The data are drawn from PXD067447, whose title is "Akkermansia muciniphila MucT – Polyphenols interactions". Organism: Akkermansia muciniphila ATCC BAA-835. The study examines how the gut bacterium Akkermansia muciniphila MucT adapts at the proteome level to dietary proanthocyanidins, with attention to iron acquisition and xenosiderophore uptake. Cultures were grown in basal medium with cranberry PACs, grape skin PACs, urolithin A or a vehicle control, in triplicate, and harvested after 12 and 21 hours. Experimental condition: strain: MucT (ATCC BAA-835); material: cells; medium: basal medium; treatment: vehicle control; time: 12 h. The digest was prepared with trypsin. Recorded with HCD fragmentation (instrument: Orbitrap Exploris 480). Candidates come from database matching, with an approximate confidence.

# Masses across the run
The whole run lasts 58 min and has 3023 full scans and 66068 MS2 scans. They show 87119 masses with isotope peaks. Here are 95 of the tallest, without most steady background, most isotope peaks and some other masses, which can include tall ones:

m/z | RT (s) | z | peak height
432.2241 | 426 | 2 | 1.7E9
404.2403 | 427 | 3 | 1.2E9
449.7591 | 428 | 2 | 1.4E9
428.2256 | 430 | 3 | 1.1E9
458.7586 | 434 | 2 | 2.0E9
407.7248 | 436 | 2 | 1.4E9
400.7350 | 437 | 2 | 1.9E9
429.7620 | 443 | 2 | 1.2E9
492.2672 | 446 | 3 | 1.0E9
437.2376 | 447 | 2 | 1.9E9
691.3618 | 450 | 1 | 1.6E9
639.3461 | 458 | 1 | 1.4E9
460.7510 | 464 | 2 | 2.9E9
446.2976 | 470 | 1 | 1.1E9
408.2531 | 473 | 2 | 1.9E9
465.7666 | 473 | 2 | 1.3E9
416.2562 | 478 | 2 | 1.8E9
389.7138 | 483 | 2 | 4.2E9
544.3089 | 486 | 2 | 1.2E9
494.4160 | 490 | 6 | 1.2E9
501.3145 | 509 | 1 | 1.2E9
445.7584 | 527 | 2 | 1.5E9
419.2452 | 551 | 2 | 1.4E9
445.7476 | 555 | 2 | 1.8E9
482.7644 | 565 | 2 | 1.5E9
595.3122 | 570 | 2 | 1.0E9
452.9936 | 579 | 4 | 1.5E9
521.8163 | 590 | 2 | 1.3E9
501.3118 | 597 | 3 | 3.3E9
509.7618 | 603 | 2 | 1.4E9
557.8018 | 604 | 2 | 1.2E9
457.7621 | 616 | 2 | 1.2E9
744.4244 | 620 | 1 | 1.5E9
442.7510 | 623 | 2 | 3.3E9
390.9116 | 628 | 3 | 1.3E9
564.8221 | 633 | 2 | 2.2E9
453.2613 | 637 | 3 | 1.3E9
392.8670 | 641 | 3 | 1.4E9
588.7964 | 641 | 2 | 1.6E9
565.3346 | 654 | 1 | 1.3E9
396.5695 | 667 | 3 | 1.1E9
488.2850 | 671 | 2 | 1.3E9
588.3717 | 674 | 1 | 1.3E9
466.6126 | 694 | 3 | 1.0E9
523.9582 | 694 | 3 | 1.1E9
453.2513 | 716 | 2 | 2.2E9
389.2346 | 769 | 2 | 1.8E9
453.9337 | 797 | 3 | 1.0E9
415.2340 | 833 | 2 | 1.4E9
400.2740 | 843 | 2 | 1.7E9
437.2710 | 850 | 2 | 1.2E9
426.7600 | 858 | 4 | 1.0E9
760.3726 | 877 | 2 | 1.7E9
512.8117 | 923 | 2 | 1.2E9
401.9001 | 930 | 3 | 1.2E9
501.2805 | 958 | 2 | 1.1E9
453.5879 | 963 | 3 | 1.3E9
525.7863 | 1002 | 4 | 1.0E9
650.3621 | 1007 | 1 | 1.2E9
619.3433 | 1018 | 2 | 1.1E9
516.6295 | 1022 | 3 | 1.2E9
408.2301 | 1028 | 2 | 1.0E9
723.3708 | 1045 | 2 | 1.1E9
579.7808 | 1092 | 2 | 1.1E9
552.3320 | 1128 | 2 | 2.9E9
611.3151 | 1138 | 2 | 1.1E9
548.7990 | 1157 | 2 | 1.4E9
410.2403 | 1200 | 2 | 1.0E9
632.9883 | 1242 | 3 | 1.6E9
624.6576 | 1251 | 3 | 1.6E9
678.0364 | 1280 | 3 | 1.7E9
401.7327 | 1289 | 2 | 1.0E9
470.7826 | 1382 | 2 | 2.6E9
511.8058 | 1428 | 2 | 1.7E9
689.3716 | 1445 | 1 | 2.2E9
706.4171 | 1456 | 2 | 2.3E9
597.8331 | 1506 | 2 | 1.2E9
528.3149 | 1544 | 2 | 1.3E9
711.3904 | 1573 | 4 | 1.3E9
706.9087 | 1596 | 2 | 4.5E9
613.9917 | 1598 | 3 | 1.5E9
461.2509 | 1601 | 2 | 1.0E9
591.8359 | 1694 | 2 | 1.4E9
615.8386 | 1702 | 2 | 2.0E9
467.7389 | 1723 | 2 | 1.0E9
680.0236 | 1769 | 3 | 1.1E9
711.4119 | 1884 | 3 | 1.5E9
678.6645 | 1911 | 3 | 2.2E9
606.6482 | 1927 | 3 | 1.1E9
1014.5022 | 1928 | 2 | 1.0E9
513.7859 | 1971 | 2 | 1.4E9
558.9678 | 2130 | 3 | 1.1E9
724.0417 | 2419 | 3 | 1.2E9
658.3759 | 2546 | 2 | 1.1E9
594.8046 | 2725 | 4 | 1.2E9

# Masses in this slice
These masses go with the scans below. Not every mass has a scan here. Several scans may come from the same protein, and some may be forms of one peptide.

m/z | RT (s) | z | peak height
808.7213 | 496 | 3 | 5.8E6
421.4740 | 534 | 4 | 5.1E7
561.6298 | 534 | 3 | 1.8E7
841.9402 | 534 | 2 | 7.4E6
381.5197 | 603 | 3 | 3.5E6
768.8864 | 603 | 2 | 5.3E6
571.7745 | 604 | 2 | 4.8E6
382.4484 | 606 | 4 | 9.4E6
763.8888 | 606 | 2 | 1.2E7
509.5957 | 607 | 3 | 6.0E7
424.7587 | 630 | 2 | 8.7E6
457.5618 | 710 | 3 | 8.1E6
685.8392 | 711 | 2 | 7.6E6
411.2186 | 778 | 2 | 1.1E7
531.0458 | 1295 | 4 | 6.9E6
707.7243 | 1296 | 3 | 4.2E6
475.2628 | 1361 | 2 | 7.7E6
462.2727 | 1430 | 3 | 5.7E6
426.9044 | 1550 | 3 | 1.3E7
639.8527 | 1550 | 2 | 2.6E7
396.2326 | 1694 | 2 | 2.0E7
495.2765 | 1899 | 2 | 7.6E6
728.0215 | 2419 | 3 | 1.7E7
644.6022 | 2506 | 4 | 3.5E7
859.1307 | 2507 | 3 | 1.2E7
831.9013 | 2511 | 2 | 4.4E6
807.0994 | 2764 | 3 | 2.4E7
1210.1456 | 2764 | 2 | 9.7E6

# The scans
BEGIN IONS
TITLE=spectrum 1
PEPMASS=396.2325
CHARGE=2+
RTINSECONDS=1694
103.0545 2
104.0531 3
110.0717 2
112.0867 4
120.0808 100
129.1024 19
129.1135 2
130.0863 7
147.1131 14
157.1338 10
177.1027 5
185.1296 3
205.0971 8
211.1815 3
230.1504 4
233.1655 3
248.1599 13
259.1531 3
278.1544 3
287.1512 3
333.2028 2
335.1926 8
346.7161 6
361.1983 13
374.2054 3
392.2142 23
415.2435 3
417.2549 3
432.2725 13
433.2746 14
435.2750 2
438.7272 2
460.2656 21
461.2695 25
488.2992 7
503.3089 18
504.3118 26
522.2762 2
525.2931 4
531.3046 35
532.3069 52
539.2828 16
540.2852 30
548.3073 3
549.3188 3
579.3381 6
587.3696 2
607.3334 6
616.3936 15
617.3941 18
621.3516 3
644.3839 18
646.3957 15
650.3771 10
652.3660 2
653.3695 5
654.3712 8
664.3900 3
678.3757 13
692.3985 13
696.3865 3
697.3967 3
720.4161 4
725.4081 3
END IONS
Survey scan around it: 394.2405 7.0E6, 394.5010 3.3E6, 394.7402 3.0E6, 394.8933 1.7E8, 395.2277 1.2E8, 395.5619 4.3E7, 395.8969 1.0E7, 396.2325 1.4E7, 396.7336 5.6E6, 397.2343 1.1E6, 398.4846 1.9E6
Peptide: FINRGGK
Confidence: tentative, 45%
Other contenders: FLNRGGK, tentative, 45%
Fragment ions (first sequence): y1 at 147.1131 | y4 at 417.2549 | y6 at 644.3839 | b4 at 531.3046 | y1-H2O at 129.1024 | y1-NH3 at 130.0863 | a2 at 233.1655 | a4 at 503.3089 | Imm-R-NH3 at 112.0867 | Imm-F at 120.0808 | Imm-R at 129.1135

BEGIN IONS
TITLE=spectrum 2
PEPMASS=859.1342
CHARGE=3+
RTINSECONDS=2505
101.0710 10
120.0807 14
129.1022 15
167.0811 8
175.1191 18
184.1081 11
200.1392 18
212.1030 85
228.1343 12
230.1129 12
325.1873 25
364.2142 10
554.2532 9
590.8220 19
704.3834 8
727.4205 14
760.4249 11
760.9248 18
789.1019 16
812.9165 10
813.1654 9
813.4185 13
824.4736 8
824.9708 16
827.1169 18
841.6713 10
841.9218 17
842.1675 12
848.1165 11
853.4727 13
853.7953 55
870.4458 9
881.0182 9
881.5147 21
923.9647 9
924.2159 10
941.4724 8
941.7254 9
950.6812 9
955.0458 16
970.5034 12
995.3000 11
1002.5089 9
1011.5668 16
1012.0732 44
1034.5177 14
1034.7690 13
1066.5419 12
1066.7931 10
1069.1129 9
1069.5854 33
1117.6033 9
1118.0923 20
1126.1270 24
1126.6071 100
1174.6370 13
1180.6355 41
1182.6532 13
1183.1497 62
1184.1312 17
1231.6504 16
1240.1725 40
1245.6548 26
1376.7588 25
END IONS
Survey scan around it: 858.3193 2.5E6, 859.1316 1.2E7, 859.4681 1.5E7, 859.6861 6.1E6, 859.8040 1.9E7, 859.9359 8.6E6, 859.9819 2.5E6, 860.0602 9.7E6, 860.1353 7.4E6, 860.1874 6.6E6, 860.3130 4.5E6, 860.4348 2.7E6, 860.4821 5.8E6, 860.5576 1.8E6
Peptide: PNINDNFLKLQAGYLFPEIGRR
Confidence: fairly confident, 90%
Other contenders: none found
Fragment ions: y1 at 175.1191 | y6 at 727.4205 | y6^2+ at 364.2142 | y13^2+ at 760.4249 | y14^2+ at 824.4736 | y15^2+ at 881.0182 | y17^2+ at 1011.5668 | y20^2+ at 1182.6532 | b2 at 212.1030 | b3 at 325.1873 | b5 at 554.2532 | y19-NH3^2+ at 1117.6033 | a2 at 184.1081 | Imm-Q at 101.0710 | Imm-F at 120.0807 | y13^2+ isotope at 760.9248 | y14^2+ isotope at 824.9708

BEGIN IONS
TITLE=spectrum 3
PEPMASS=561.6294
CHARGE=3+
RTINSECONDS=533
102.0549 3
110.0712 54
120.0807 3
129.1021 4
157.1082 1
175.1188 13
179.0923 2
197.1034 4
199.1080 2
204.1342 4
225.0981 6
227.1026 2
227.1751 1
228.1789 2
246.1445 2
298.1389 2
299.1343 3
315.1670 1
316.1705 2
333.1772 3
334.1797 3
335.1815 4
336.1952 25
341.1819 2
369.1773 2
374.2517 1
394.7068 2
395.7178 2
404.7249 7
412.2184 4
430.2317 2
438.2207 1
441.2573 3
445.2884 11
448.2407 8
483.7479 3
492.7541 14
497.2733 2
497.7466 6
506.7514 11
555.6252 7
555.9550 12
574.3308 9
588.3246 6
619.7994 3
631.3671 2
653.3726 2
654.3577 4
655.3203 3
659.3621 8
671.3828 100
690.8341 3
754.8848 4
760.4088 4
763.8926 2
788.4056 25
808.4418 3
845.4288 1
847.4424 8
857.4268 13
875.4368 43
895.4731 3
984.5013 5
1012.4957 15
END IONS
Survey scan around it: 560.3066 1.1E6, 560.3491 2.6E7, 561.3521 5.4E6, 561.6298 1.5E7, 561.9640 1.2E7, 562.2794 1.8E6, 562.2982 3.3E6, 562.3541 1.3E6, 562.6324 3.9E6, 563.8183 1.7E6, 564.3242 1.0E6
Peptide: RVNAFAESHPEAAKR
Confidence: confident, 99%
Other contenders: none found
Fragment ions: y1 at 175.1188 | y3 at 374.2517 | y4 at 445.2884 | y5 at 574.3308 | y6 at 671.3828 | y6^2+ at 336.1952 | y7 at 808.4418 | y7^2+ at 404.7249 | y8 at 895.4731 | y8^2+ at 448.2407 | y14^2+ at 763.8926 | b4 at 441.2573 | b5 at 588.3246 | b6 at 659.3621 | b7 at 788.4056 | b7^2+ at 394.7068 | b8 at 875.4368 | b8^2+ at 438.2207 | b9 at 1012.4957 | b9^2+ at 506.7514 | b11^2+ at 619.7994 | b12^2+ at 655.3203 | b13^2+ at 690.8341 | b14^2+ at 754.8848 | y1-H2O at 157.1082 | y6-H2O at 653.3726 | y6-NH3 at 654.3577 | y7-H2O^2+ at 395.7178 | b2-NH3^2+ at 120.0807 | b8-H2O at 857.4268 | b9-H2O^2+ at 497.7466 | a2 at 228.1789 | a6 at 631.3671 | a7 at 760.4088 | a8 at 847.4424 | a9 at 984.5013 | precursor-H2O^3+ at 555.6252 | precursor-NH3^3+ at 555.9550 | internal SH-CO at 197.1034 | internal PE-CO at 199.1080 | internal SH at 225.0981 | internal PE at 227.1026 | internal PEA at 298.1389 | internal PEAA at 369.1773 | internal PEAAK at 497.2733 | Imm-E at 102.0549 | Imm-H at 110.0712

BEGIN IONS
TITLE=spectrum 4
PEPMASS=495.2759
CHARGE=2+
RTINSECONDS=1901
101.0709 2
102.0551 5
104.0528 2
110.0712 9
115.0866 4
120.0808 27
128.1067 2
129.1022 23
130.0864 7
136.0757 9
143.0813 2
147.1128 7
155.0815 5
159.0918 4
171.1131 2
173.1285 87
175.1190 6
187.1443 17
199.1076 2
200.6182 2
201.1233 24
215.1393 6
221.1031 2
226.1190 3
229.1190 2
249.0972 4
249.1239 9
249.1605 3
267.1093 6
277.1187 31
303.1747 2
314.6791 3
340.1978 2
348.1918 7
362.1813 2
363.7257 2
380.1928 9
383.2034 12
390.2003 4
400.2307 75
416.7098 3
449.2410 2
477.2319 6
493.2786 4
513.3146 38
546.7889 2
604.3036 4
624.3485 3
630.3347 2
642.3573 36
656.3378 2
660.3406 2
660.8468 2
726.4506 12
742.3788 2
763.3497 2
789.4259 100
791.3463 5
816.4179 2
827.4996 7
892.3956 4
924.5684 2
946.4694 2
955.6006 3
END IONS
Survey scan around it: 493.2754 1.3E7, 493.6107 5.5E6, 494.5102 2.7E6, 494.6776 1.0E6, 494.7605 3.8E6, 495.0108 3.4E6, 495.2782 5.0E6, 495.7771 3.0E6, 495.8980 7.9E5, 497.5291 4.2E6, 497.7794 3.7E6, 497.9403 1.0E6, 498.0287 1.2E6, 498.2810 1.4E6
Peptide: SIFEIPGAR
Confidence: confident, 99%
Other contenders: none found
Fragment ions: y1 at 175.1190 | y3 at 303.1747 | y4 at 400.2307 | y4^2+ at 200.6182 | y5 at 513.3146 | y6 at 642.3573 | y7 at 789.4259 | b2 at 201.1233 | b3 at 348.1918 | b4 at 477.2319 | y4-NH3 at 383.2034 | y6-H2O at 624.3485 | a2 at 173.1285 | a4 at 449.2410 | internal PG at 155.0815 | internal PGA at 226.1190 | internal FE-CO at 249.1239 | internal FE at 277.1187 | internal IFE at 390.2003 | Imm-E at 102.0551 | Imm-F at 120.0808

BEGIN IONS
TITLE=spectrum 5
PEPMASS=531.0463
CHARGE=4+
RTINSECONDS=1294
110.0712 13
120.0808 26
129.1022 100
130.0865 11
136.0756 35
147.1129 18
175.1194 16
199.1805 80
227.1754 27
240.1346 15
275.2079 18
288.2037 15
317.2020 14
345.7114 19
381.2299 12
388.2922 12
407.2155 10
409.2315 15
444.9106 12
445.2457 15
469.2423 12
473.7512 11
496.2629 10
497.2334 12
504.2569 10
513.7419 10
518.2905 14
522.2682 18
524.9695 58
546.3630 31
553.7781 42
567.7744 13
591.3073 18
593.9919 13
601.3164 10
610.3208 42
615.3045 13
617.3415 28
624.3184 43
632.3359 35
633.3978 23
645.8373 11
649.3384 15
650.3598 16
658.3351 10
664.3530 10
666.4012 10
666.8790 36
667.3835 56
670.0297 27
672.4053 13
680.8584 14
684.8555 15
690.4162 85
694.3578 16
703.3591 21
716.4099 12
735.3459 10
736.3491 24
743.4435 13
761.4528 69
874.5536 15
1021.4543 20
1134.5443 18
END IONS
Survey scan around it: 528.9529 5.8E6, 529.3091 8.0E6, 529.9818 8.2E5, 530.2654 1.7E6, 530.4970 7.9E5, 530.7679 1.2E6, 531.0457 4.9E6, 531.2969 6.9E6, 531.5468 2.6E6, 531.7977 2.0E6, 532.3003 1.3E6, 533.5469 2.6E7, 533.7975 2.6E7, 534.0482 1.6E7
Peptide: LLDEREKESFLAGSGTLKK
Confidence: confident, 99%
Other contenders: none found
Fragment ions: y1 at 147.1129 | y2 at 275.2079 | y3 at 388.2922 | y5 at 546.3630 | y6 at 633.3978 | y6^2+ at 317.2020 | y7 at 690.4162 | y7^2+ at 345.7114 | y8 at 761.4528 | y8^2+ at 381.2299 | y16^3+ at 593.9919 | y17^3+ at 632.3359 | y18^3+ at 670.0297 | b2 at 227.1754 | b10^2+ at 624.3184 | b11^2+ at 680.8584 | y1-H2O at 129.1022 | y1-NH3 at 130.0865 | y7-H2O at 672.4053 | y8-H2O at 743.4435 | b5-NH3 at 610.3208 | a2 at 199.1805 | Imm-F at 120.0808

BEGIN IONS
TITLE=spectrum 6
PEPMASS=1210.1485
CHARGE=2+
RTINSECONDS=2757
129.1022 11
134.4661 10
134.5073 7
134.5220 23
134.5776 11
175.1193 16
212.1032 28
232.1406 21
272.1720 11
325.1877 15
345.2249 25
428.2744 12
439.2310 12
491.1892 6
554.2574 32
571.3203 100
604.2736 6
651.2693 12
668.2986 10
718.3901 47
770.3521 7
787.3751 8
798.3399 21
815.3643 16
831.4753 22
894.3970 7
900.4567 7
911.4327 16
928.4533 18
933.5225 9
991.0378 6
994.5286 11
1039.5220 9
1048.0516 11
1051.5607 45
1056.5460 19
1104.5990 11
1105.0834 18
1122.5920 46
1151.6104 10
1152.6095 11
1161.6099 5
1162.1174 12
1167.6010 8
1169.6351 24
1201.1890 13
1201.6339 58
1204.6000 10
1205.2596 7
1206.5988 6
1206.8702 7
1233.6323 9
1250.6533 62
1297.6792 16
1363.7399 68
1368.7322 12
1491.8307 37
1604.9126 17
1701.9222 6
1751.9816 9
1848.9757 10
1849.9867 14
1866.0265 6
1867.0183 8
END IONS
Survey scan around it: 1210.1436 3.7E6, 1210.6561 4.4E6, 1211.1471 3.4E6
Compared with scan 2, the neutral mass is about 156.10 Da lighter. Recurring here: scan 2's b2, b3, b5 and y1. Shifted by that mass, divided by the ion's charge: that scan's y6 to 571.3203 (y5 here), y17^2+ to 933.5225 (y16^2+ here), y20^2+ to 1104.5990 (y19^2+ here).
Peptide: PNINDNFLKLQAGYLFPEIGR
Confidence: confident, 99%
Other contenders: none found
Fragment ions: y1 at 175.1193 | y2 at 232.1406 | y3 at 345.2249 | y5 at 571.3203 | y6 at 718.3901 | y7 at 831.4753 | y8 at 994.5286 | y9 at 1051.5607 | y10 at 1122.5920 | y11 at 1250.6533 | y12 at 1363.7399 | y13 at 1491.8307 | y14 at 1604.9126 | y15 at 1751.9816 | y16 at 1866.0265 | y16^2+ at 933.5225 | y17^2+ at 991.0378 | y18^2+ at 1048.0516 | y19^2+ at 1104.5990 | y20^2+ at 1161.6099 | b2 at 212.1032 | b3 at 325.1877 | b4 at 439.2310 | b5 at 554.2574 | b6 at 668.2986 | b7 at 815.3643 | b8 at 928.4533 | b9 at 1056.5460 | b10 at 1169.6351 | b11 at 1297.6792 | b12 at 1368.7322 | b16 at 1848.9757 | y11-NH3 at 1233.6323 | b6-NH3 at 651.2693 | b7-NH3 at 798.3399 | b8-NH3 at 911.4327 | b9-NH3 at 1039.5220 | b10-H2O at 1151.6104 | b10-NH3 at 1152.6095 | a7 at 787.3751 | a8 at 900.4567 | precursor-NH3^2+ at 1201.6339 | internal NDNF at 491.1892 | y20^2+ isotope at 1162.1174 | b16 isotope at 1849.9867 | y16 isotope at 1867.0183

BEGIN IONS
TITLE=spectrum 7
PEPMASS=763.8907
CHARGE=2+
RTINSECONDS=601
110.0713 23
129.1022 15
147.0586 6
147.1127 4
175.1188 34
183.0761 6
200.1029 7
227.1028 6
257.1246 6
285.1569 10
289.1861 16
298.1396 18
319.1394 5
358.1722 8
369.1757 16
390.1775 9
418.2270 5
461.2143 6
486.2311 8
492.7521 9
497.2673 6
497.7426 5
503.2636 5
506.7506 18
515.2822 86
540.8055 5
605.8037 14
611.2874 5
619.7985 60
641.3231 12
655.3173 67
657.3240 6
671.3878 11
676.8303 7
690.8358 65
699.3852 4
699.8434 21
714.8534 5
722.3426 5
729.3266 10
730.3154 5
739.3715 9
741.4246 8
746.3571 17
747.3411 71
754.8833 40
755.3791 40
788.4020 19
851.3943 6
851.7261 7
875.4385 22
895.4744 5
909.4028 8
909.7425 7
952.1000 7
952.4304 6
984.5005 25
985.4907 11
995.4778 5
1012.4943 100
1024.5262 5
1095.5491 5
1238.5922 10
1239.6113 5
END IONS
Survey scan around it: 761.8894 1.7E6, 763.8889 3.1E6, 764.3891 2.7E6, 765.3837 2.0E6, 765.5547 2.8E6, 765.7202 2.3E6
Relative to scan 3, the neutral mass is about 156.10 Da lighter. Shared peaks include that scan's b7, b8, b9, b9^2+, b11^2+, b12^2+ and b13^2+. Shifted by that mass: scan 3's y4 to 289.1861 (y3 here), y5 to 418.2270 (y4 here), y6 to 515.2822 (y5 here), y8 to 739.3715 (y7 here).
Peptide: RVNAFAESHPEAAK
Confidence: confident, 99%
Other contenders: none found
Fragment ions: y1 at 147.1127 | y3 at 289.1861 | y4 at 418.2270 | y5 at 515.2822 | y7 at 739.3715 | b7 at 788.4020 | b8 at 875.4385 | b9 at 1012.4943 | b9^2+ at 506.7506 | b11 at 1238.5922 | b11^2+ at 619.7985 | b12^2+ at 655.3173 | b13^2+ at 690.8358 | y1-H2O at 129.1022 | y5-H2O at 497.2673 | y7-NH3 at 722.3426 | y8-NH3 at 851.3943 | y13-H2O^2+ at 676.8303 | b9-H2O^2+ at 497.7426 | b11-NH3^2+ at 611.2874 | a9 at 984.5005 | precursor-H2O^2+ at 754.8833 | precursor-NH3^2+ at 755.3791 | internal PE at 227.1028 | internal VNA at 285.1569 | internal PEA at 298.1396 | internal PEAA at 369.1757 | Imm-H at 110.0713

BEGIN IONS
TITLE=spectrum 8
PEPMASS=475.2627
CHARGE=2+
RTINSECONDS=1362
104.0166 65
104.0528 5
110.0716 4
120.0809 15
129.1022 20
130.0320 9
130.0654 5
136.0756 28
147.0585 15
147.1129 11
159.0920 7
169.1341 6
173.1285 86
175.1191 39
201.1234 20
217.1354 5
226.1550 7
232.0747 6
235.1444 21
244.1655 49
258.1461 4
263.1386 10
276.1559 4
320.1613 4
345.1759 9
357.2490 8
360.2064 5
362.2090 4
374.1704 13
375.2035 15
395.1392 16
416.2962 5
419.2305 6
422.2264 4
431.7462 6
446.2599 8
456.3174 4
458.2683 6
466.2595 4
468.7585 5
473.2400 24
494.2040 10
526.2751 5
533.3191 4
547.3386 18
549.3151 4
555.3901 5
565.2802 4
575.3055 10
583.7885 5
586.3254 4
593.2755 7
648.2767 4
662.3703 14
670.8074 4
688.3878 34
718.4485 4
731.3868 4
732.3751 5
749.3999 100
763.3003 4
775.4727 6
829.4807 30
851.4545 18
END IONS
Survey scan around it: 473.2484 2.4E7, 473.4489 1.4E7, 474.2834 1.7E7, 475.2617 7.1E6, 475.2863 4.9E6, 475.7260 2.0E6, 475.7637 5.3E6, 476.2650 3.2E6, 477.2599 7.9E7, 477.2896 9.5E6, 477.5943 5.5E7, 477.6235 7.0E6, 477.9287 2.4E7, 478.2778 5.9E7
Peptide: C[+71.0371]GYVVIPK
Confidence: fairly confident, 90%
Other contenders: none found
Fragment ions: y1 at 147.1129 | y2 at 244.1655 | y3 at 357.2490 | y4 at 456.3174 | y5 at 555.3901 | y6 at 718.4485 | y7 at 775.4727 | b2 at 232.0747 | b3 at 395.1392 | b4 at 494.2040 | b5 at 593.2755 | y1-H2O at 129.1022 | y2-H2O at 226.1550 | a1 at 147.0585 | a5 at 565.2802 | precursor-H2O^2+ at 466.2595 | Imm-Y at 136.0756

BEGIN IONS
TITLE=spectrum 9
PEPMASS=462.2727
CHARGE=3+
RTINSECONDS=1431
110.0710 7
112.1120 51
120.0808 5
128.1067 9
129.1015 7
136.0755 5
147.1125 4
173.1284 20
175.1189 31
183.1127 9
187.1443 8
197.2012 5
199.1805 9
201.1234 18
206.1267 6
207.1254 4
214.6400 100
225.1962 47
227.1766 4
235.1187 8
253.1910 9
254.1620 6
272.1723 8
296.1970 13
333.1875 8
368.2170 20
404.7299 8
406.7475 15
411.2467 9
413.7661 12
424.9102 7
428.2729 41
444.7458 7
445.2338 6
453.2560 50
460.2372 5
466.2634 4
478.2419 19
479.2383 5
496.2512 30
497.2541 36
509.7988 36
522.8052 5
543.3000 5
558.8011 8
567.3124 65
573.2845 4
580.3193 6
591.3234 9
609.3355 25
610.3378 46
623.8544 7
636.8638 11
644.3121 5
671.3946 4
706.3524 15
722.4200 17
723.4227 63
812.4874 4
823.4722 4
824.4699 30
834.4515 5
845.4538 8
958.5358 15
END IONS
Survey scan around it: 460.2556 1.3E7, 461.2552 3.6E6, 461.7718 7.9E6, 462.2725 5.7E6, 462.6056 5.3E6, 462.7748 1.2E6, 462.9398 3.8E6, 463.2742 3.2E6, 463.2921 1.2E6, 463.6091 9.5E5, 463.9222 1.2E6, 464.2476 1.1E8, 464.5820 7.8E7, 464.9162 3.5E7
Peptide: no peptide assigned
Part of the spectrum fits: VTLLYSAR [z=2] - y1 at 175.1189 | b2 at 201.1234 | y3 at 333.1875 | y4 at 496.2512 | y5 at 609.3355 | y6 at 722.4200 | y7 at 823.4722

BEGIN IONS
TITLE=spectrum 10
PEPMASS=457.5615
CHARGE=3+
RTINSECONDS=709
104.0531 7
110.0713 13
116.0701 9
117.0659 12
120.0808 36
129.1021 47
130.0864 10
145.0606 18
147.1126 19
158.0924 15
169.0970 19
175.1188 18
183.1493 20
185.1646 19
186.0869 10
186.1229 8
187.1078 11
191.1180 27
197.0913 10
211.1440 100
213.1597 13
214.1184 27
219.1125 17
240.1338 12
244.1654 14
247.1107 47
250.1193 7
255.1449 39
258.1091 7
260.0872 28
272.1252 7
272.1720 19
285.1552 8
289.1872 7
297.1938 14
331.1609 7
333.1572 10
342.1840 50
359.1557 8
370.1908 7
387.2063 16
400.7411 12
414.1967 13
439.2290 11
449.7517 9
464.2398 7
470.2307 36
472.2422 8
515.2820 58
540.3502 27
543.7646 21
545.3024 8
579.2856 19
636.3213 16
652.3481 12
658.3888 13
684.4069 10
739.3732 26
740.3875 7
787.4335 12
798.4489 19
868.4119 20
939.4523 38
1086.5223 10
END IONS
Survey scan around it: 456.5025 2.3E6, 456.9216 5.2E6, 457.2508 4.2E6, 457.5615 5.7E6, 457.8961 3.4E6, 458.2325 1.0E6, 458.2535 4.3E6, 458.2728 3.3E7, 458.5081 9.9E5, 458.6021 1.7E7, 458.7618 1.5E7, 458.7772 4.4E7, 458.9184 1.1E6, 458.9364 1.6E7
Relative to scan 7, this peptide measures about 156.10 Da lighter. Shared peaks include scan 7's y1, y3, y5 and y7.
Peptide: VNAFAESHPEAAK
Confidence: confident, 99%
Other contenders: none found
Fragment ions: y1 at 147.1126 | y3 at 289.1872 | y5 at 515.2820 | y7 at 739.3732 | y7^2+ at 370.1908 | y8 at 868.4119 | y9 at 939.4523 | y9^2+ at 470.2307 | y10 at 1086.5223 | y10^2+ at 543.7646 | y11^2+ at 579.2856 | b2 at 214.1184 | b3 at 285.1552 | y1-H2O at 129.1021 | y1-NH3 at 130.0864 | b2-NH3 at 197.0913 | a2 at 186.1229 | internal EAA at 272.1252 | internal NAF at 333.1572 | Imm-H at 110.0713 | Imm-F at 120.0808
Probably mixed in: SGDVLVNGSPAKPK [z=3] - b2 at 145.0606 | y2 at 244.1654 | b3 at 260.0872 | b4 at 359.1557 | b5 at 472.2422 | y5 at 540.3502 | y7 at 684.4069 | y8 at 798.4489

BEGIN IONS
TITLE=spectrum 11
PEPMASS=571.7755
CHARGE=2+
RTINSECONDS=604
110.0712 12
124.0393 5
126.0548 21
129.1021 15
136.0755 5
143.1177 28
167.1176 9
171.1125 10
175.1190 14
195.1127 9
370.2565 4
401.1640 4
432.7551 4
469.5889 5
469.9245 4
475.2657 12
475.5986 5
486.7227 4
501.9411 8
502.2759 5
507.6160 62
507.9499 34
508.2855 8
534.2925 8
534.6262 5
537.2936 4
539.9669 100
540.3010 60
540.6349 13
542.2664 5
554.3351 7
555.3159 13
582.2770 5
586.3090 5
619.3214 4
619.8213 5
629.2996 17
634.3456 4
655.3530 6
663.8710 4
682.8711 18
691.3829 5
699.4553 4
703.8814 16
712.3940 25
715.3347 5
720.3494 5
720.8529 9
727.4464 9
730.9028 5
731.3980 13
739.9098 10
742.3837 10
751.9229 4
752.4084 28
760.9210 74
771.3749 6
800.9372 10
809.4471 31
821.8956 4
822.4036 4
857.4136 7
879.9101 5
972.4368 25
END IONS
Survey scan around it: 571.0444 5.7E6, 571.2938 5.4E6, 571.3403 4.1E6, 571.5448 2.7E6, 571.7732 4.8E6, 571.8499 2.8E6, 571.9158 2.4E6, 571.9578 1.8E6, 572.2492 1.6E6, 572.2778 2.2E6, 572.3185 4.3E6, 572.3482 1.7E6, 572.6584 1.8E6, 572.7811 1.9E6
Peptide: AVDDLSTHER
Confidence: confident, 99%
Other contenders: none found
Fragment ions: y1 at 175.1190 | y4 at 542.2664 | y5 at 629.2996 | y6 at 742.3837 | y7 at 857.4136 | y8 at 972.4368 | y8^2+ at 486.7227 | b2 at 171.1125 | b4 at 401.1640 | a2 at 143.1177 | Imm-H at 110.0712

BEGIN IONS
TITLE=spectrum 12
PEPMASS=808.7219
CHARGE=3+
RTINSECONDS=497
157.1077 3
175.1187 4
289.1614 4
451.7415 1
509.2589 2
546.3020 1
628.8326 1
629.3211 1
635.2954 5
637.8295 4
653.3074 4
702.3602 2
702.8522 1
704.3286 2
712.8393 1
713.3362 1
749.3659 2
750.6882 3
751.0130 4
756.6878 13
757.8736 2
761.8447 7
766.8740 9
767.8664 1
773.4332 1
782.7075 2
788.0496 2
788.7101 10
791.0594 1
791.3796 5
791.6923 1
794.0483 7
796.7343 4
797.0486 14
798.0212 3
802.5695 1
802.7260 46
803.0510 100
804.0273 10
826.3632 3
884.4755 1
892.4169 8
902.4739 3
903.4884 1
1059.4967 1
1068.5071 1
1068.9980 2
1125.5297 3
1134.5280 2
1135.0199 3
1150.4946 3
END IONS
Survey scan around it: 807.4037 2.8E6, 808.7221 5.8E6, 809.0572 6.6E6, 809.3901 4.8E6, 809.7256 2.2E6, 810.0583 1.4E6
Peptide: not identified

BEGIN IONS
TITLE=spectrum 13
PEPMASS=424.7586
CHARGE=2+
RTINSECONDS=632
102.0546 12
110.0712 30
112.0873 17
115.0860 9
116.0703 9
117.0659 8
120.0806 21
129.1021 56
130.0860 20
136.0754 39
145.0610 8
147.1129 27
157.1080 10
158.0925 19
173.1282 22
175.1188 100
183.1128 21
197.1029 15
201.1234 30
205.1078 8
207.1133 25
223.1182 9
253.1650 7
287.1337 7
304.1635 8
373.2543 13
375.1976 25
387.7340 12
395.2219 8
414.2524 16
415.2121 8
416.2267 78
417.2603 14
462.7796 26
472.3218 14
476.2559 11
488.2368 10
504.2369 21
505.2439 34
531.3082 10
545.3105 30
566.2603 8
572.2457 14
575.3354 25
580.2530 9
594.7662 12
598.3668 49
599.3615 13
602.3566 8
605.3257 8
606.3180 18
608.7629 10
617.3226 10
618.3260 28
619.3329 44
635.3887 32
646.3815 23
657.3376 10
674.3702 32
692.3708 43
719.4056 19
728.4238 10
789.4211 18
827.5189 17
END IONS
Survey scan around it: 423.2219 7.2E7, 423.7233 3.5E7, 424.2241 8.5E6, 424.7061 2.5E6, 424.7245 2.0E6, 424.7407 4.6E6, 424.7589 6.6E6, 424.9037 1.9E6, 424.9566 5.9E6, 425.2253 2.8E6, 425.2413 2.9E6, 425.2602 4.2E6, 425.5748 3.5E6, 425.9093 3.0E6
Peptide: GRYVVVR
Confidence: confident, 99%
Other contenders: none found
Fragment ions: y1 at 175.1188 | y3 at 373.2543 | y4 at 472.3218 | y5 at 635.3887 | b4 at 476.2559 | b5 at 575.3354 | y1-H2O at 157.1080 | y1-NH3 at 158.0925 | y6-NH3^2+ at 387.7340 | b2-NH3 at 197.1029 | Imm-R-NH3 at 112.0873 | Imm-Y at 136.0754

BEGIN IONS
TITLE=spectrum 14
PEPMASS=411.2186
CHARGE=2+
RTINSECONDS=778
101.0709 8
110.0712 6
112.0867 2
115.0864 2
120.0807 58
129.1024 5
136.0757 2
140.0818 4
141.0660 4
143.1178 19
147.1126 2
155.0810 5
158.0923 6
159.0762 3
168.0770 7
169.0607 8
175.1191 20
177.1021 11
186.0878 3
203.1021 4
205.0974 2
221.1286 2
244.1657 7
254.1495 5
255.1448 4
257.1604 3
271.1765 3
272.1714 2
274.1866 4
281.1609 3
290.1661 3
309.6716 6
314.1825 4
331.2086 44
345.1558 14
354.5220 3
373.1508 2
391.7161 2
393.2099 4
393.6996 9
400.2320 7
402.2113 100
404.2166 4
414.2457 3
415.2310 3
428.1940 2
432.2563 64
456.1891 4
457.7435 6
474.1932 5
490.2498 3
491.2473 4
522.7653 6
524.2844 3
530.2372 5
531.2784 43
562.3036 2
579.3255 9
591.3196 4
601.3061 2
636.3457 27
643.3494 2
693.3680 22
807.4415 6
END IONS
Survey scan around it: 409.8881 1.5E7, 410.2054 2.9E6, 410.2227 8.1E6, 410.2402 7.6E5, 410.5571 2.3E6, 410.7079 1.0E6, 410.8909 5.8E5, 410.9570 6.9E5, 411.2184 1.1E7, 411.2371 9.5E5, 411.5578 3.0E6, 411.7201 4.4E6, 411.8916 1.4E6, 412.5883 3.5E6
Peptide: QGGFTGVR
Confidence: confident, 99%
Other contenders: none found
Fragment ions: y1 at 175.1191 | y2 at 274.1866 | y3 at 331.2086 | y4 at 432.2563 | y5 at 579.3255 | y5^2+ at 290.1661 | y6 at 636.3457 | y7 at 693.3680 | b2 at 186.0878 | y2-NH3 at 257.1604 | y3-NH3 at 314.1825 | y4-H2O at 414.2457 | y4-NH3 at 415.2310 | y5-NH3 at 562.3036 | y5-H2O^2+ at 281.1609 | y6-H2O^2+ at 309.6716 | b2-H2O at 168.0770 | b2-NH3 at 169.0607 | b4-NH3 at 373.1508 | b5-NH3 at 474.1932 | b6-H2O at 530.2372 | a1 at 101.0709 | a2 at 158.0923 | precursor-H2O^2+ at 402.2113 | internal TG-H2O at 141.0660 | internal TG at 159.0762 | internal GF-CO at 177.1021 | internal GF at 205.0974 | Imm-R-NH3 at 112.0867 | Imm-F at 120.0807

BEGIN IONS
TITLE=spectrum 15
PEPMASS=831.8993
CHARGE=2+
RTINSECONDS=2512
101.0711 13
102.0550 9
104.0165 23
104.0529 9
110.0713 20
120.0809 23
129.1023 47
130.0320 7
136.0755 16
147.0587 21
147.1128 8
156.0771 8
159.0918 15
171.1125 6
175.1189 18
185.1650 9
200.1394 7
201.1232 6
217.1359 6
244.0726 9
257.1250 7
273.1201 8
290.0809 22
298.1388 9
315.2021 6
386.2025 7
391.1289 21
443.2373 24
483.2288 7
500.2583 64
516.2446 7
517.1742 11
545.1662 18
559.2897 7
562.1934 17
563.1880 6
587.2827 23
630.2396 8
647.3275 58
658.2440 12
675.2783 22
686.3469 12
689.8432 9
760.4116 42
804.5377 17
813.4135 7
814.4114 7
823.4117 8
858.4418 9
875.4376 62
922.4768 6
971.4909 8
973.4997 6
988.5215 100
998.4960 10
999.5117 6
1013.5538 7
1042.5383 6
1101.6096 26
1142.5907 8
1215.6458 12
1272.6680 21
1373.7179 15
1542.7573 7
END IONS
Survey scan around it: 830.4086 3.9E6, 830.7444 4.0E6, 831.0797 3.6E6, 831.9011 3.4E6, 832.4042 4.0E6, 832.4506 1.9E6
Peptide: C[+71.0371]DTGNILDIFGPGNR
Confidence: leaning, 70%
Other contenders: another sequence or form, doubtful, 30%
Fragment ions: y1 at 175.1189 | y4 at 443.2373 | y5 at 500.2583 | y6 at 647.3275 | y7 at 760.4116 | y8 at 875.4376 | y9 at 988.5215 | y10 at 1101.6096 | y11 at 1215.6458 | y12 at 1272.6680 | y13 at 1373.7179 | b2 at 290.0809 | b3 at 391.1289 | b5 at 562.1934 | b6 at 675.2783 | y5-NH3 at 483.2288 | y9-NH3 at 971.4909 | b5-NH3 at 545.1662 | a1 at 147.0587 | internal TGN at 273.1201 | internal TGNI at 386.2025 | Imm-F at 120.0809

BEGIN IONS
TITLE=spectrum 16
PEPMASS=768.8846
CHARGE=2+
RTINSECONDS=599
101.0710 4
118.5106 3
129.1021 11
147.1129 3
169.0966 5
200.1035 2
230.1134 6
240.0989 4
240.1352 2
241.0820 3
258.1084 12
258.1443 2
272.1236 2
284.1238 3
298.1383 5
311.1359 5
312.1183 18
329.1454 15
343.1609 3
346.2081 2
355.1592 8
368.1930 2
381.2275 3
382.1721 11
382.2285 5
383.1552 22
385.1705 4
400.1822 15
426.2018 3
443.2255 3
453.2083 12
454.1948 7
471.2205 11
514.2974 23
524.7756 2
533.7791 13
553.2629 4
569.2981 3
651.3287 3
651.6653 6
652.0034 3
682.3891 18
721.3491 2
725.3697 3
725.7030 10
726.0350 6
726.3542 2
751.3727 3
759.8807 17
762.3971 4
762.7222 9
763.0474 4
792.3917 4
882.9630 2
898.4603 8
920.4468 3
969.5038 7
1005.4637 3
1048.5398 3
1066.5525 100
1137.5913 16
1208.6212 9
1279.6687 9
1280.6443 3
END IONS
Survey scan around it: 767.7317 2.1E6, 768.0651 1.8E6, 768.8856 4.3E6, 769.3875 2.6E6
Peptide: QEAAAPAESPAPAAQK
Confidence: confident, 99%
Other contenders: none found
Fragment ions: y1 at 147.1129 | y3 at 346.2081 | y5 at 514.2974 | y7 at 682.3891 | y9 at 898.4603 | y10 at 969.5038 | y11 at 1066.5525 | y11^2+ at 533.7791 | y12 at 1137.5913 | y12^2+ at 569.2981 | y13 at 1208.6212 | y14 at 1279.6687 | b2 at 258.1084 | b3 at 329.1454 | b4 at 400.1822 | b5 at 471.2205 | y1-H2O at 129.1021 | y2-NH3 at 258.1443 | y11-H2O at 1048.5398 | y11-H2O^2+ at 524.7756 | b2-H2O at 240.0989 | b2-NH3 at 241.0820 | b3-H2O at 311.1359 | b3-NH3 at 312.1183 | b4-H2O at 382.1721 | b4-NH3 at 383.1552 | b5-H2O at 453.2083 | b5-NH3 at 454.1948 | b11-H2O at 1005.4637 | a1 at 101.0710 | a2 at 230.1134 | a5 at 443.2255 | precursor-H2O^2+ at 759.8807 | internal AP at 169.0966 | internal AQ at 200.1035 | internal AAP at 240.1352 | internal EAA at 272.1236 | internal PAE at 298.1383 | internal EAAA at 343.1609 | internal PAAQ at 368.1930 | internal PAES at 385.1705 | internal PAESPA at 553.2629

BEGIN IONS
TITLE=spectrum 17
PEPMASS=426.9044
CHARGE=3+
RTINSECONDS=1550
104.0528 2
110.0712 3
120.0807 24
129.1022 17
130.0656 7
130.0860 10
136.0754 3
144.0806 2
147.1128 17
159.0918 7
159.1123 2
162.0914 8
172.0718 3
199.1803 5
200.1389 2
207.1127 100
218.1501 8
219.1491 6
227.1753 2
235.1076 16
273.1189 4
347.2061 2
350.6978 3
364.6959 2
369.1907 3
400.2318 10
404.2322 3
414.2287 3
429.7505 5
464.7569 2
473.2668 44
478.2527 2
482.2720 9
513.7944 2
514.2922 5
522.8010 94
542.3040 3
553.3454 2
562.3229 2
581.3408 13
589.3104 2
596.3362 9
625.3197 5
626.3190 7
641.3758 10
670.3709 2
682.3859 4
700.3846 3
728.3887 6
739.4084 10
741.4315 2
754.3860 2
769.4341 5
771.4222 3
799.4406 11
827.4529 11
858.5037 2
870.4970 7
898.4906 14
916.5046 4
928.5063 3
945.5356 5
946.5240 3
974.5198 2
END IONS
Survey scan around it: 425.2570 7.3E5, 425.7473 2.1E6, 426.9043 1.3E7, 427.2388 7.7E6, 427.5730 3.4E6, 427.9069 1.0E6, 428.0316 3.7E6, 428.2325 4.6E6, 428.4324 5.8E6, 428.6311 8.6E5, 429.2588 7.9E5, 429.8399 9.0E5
Peptide: SFVSLRGQWAK
Confidence: confident, 99%
Other contenders: none found
Fragment ions: y1 at 147.1128 | y2 at 218.1501 | y3 at 404.2322 | y5 at 589.3104 | y7^2+ at 429.7505 | y8 at 945.5356 | y8^2+ at 473.2668 | y9^2+ at 522.8010 | y10^2+ at 596.3362 | b2 at 235.1076 | y1-H2O at 129.1022 | y1-NH3 at 130.0860 | y2-H2O at 200.1389 | y6-NH3 at 728.3887 | y6-NH3^2+ at 364.6959 | y8-NH3 at 928.5063 | y8-NH3^2+ at 464.7569 | y9-H2O^2+ at 513.7944 | y9-NH3^2+ at 514.2922 | a2 at 207.1127 | Imm-F at 120.0807 | Imm-W at 159.0918

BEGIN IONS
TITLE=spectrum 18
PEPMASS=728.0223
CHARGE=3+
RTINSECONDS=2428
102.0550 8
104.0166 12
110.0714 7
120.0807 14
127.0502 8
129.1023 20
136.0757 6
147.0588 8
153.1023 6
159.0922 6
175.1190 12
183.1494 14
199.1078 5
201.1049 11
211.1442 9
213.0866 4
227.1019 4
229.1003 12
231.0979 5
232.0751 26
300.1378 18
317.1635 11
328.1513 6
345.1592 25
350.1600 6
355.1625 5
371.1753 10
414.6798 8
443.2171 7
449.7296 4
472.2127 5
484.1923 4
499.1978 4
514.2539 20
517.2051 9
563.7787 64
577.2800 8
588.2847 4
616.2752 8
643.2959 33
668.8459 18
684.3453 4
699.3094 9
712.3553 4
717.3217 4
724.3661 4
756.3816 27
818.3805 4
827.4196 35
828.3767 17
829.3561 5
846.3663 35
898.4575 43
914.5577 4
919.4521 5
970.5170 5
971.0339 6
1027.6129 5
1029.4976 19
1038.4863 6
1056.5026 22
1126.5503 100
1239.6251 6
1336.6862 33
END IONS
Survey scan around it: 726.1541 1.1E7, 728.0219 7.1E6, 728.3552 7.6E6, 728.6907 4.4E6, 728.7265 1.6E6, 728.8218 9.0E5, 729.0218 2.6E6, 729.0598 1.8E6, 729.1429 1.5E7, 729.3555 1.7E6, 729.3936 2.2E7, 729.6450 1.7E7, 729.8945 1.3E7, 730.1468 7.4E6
Peptide: C[+71.0371]GIGDVTEPLPMAAIEAMHR
Confidence: leaning, 70%
Other contenders: another sequence or form, doubtful, 30%
Fragment ions: y1 at 175.1190 | y3 at 443.2171 | y4 at 514.2539 | y5 at 643.2959 | y6 at 756.3816 | y7 at 827.4196 | y8 at 898.4575 | y8^2+ at 449.7296 | y9 at 1029.4976 | y10 at 1126.5503 | y10^2+ at 563.7787 | y11 at 1239.6251 | y12 at 1336.6862 | y12^2+ at 668.8459 | y17^2+ at 919.4521 | b2 at 232.0751 | b3 at 345.1592 | b5 at 517.2051 | b6 at 616.2752 | b7 at 717.3217 | b8 at 846.3663 | b10 at 1056.5026 | y13-H2O^2+ at 724.3661 | b5-H2O at 499.1978 | b7-H2O at 699.3094 | b10-H2O at 1038.4863 | a1 at 147.0588 | a3 at 317.1635 | a6 at 588.2847 | internal PL-CO at 183.1494 | internal EP-CO at 199.1078 | internal PM-CO at 201.1049 | internal PL at 211.1442 | internal TE-H2O at 213.0866 | internal EP at 227.1019 | internal PM at 229.1003 | internal TE at 231.0979 | internal PMA at 300.1378 | internal TEP at 328.1513 | internal PMAA at 371.1753 | Imm-E at 102.0550 | Imm-H at 110.0714

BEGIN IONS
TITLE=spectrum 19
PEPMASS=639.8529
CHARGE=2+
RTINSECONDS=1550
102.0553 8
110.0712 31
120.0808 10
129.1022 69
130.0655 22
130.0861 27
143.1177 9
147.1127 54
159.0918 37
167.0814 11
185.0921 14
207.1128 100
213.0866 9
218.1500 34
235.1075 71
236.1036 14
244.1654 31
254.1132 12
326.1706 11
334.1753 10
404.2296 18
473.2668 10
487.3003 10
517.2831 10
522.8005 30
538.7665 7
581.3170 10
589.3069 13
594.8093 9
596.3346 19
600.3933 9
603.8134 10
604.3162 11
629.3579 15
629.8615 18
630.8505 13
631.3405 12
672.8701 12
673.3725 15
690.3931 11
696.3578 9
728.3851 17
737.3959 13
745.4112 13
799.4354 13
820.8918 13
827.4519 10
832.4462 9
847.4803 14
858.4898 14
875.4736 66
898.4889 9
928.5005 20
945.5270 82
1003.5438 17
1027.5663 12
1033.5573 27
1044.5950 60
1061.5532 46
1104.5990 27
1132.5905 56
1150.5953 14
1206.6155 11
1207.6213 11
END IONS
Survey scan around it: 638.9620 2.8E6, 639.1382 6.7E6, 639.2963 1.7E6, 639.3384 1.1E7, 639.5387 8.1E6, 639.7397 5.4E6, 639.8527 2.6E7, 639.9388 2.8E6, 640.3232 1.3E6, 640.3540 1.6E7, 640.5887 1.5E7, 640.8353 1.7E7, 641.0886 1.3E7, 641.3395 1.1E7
The same neutral mass as scan 17, in a different charge state and at about the same time. Recurring here: scan 17's y1, y2, y3, y5, y8, y8^2+, y9^2+ and y10^2+.
Peptide: SFVSLRGQWAK
Confidence: confident, 99%
Other contenders: none found
Fragment ions: y1 at 147.1127 | y2 at 218.1500 | y3 at 404.2296 | y5 at 589.3069 | y6 at 745.4112 | y7 at 858.4898 | y8 at 945.5270 | y8^2+ at 473.2668 | y9 at 1044.5950 | y9^2+ at 522.8005 | y10^2+ at 596.3346 | b2 at 235.1075 | b3 at 334.1753 | b6 at 690.3931 | b8 at 875.4736 | b9 at 1061.5532 | b10 at 1132.5905 | y1-H2O at 129.1022 | y1-NH3 at 130.0861 | y6-NH3 at 728.3851 | y8-NH3 at 928.5005 | y9-NH3 at 1027.5663 | b6-NH3 at 673.3725 | a2 at 207.1128 | a8 at 847.4803 | a9 at 1033.5573 | a10 at 1104.5990 | precursor-H2O^2+ at 630.8505 | precursor-NH3^2+ at 631.3405 | Imm-F at 120.0808 | Imm-W at 159.0918

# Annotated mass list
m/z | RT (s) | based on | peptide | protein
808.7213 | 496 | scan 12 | unlabelled | -
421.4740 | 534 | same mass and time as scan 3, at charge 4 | RVNAFAESHPEAAKR | LL-diaminopimelate aminotransferase (B2URC5)
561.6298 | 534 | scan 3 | RVNAFAESHPEAAKR | LL-diaminopimelate aminotransferase (B2URC5)
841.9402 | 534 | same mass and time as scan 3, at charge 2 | RVNAFAESHPEAAKR | LL-diaminopimelate aminotransferase (B2URC5)
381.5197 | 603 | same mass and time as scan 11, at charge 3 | AVDDLSTHER | LL-diaminopimelate aminotransferase (B2URC5)
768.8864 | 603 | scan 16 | QEAAAPAESPAPAAQK | Metallothionein (B2URQ0)
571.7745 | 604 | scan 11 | AVDDLSTHER | LL-diaminopimelate aminotransferase (B2URC5)
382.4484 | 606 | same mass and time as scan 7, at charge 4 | RVNAFAESHPEAAK | LL-diaminopimelate aminotransferase (B2URC5)
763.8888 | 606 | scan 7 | RVNAFAESHPEAAK | LL-diaminopimelate aminotransferase (B2URC5)
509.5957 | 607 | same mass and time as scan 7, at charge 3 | RVNAFAESHPEAAK | LL-diaminopimelate aminotransferase (B2URC5)
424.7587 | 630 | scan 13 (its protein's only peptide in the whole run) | GRYVVVR | Thioesterase superfamily protein (B2UMU6) (rests on one peptide)
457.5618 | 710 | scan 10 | VNAFAESHPEAAK | LL-diaminopimelate aminotransferase (B2URC5)
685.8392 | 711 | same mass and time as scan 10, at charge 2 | VNAFAESHPEAAK | LL-diaminopimelate aminotransferase (B2URC5)
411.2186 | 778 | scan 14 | QGGFTGVR | LL-diaminopimelate aminotransferase (B2URC5)
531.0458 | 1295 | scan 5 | LLDEREKESFLAGSGTLKK | Metal dependent phosphohydrolase (B2UQE5)
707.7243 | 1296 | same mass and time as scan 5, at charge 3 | LLDEREKESFLAGSGTLKK | Metal dependent phosphohydrolase (B2UQE5)
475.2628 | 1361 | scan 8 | C[+71.0371]GYVVIPK | LL-diaminopimelate aminotransferase (B2URC5)
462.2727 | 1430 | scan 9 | unlabelled | -
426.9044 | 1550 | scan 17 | SFVSLRGQWAK | Metal dependent phosphohydrolase (B2UQE5)
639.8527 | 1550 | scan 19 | SFVSLRGQWAK | Metal dependent phosphohydrolase (B2UQE5)
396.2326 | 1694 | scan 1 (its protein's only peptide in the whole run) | FINRGGK (I or L uncertain) | Enterotoxin (A0A6N2TD68) (rests on one peptide)
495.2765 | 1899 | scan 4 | SIFEIPGAR | LL-diaminopimelate aminotransferase (B2URC5)
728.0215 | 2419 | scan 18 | C[+71.0371]GIGDVTEPLPMAAIEAMHR (uncertain) | LL-diaminopimelate aminotransferase (B2URC5), if the peptide is right
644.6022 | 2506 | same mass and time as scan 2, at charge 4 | PNINDNFLKLQAGYLFPEIGRR | LL-diaminopimelate aminotransferase (B2URC5)
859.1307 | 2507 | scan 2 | PNINDNFLKLQAGYLFPEIGRR | LL-diaminopimelate aminotransferase (B2URC5)
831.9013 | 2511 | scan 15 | C[+71.0371]DTGNILDIFGPGNR (uncertain) | LL-diaminopimelate aminotransferase (B2URC5), if the peptide is right
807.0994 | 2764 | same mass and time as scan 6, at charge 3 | PNINDNFLKLQAGYLFPEIGR | LL-diaminopimelate aminotransferase (B2URC5)
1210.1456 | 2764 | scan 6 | PNINDNFLKLQAGYLFPEIGR | LL-diaminopimelate aminotransferase (B2URC5)

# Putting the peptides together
- Scans 2, 3, 4, 6, 7, 8, 10, 11 and 14: 9 peptides of LL-diaminopimelate aminotransferase (Amuc_1185, B2URC5). These scans cover residues 120-155, 179-188, 350-358 and 370-385 of its 531 residues. Scans 15 and 18 may belong here too.
- Scans 5, 17 and 19: 2 peptides of Metal dependent phosphohydrolase (Amuc_0847, B2UQE5). These scans cover residues 76-86 and 100-118 of its 354 residues.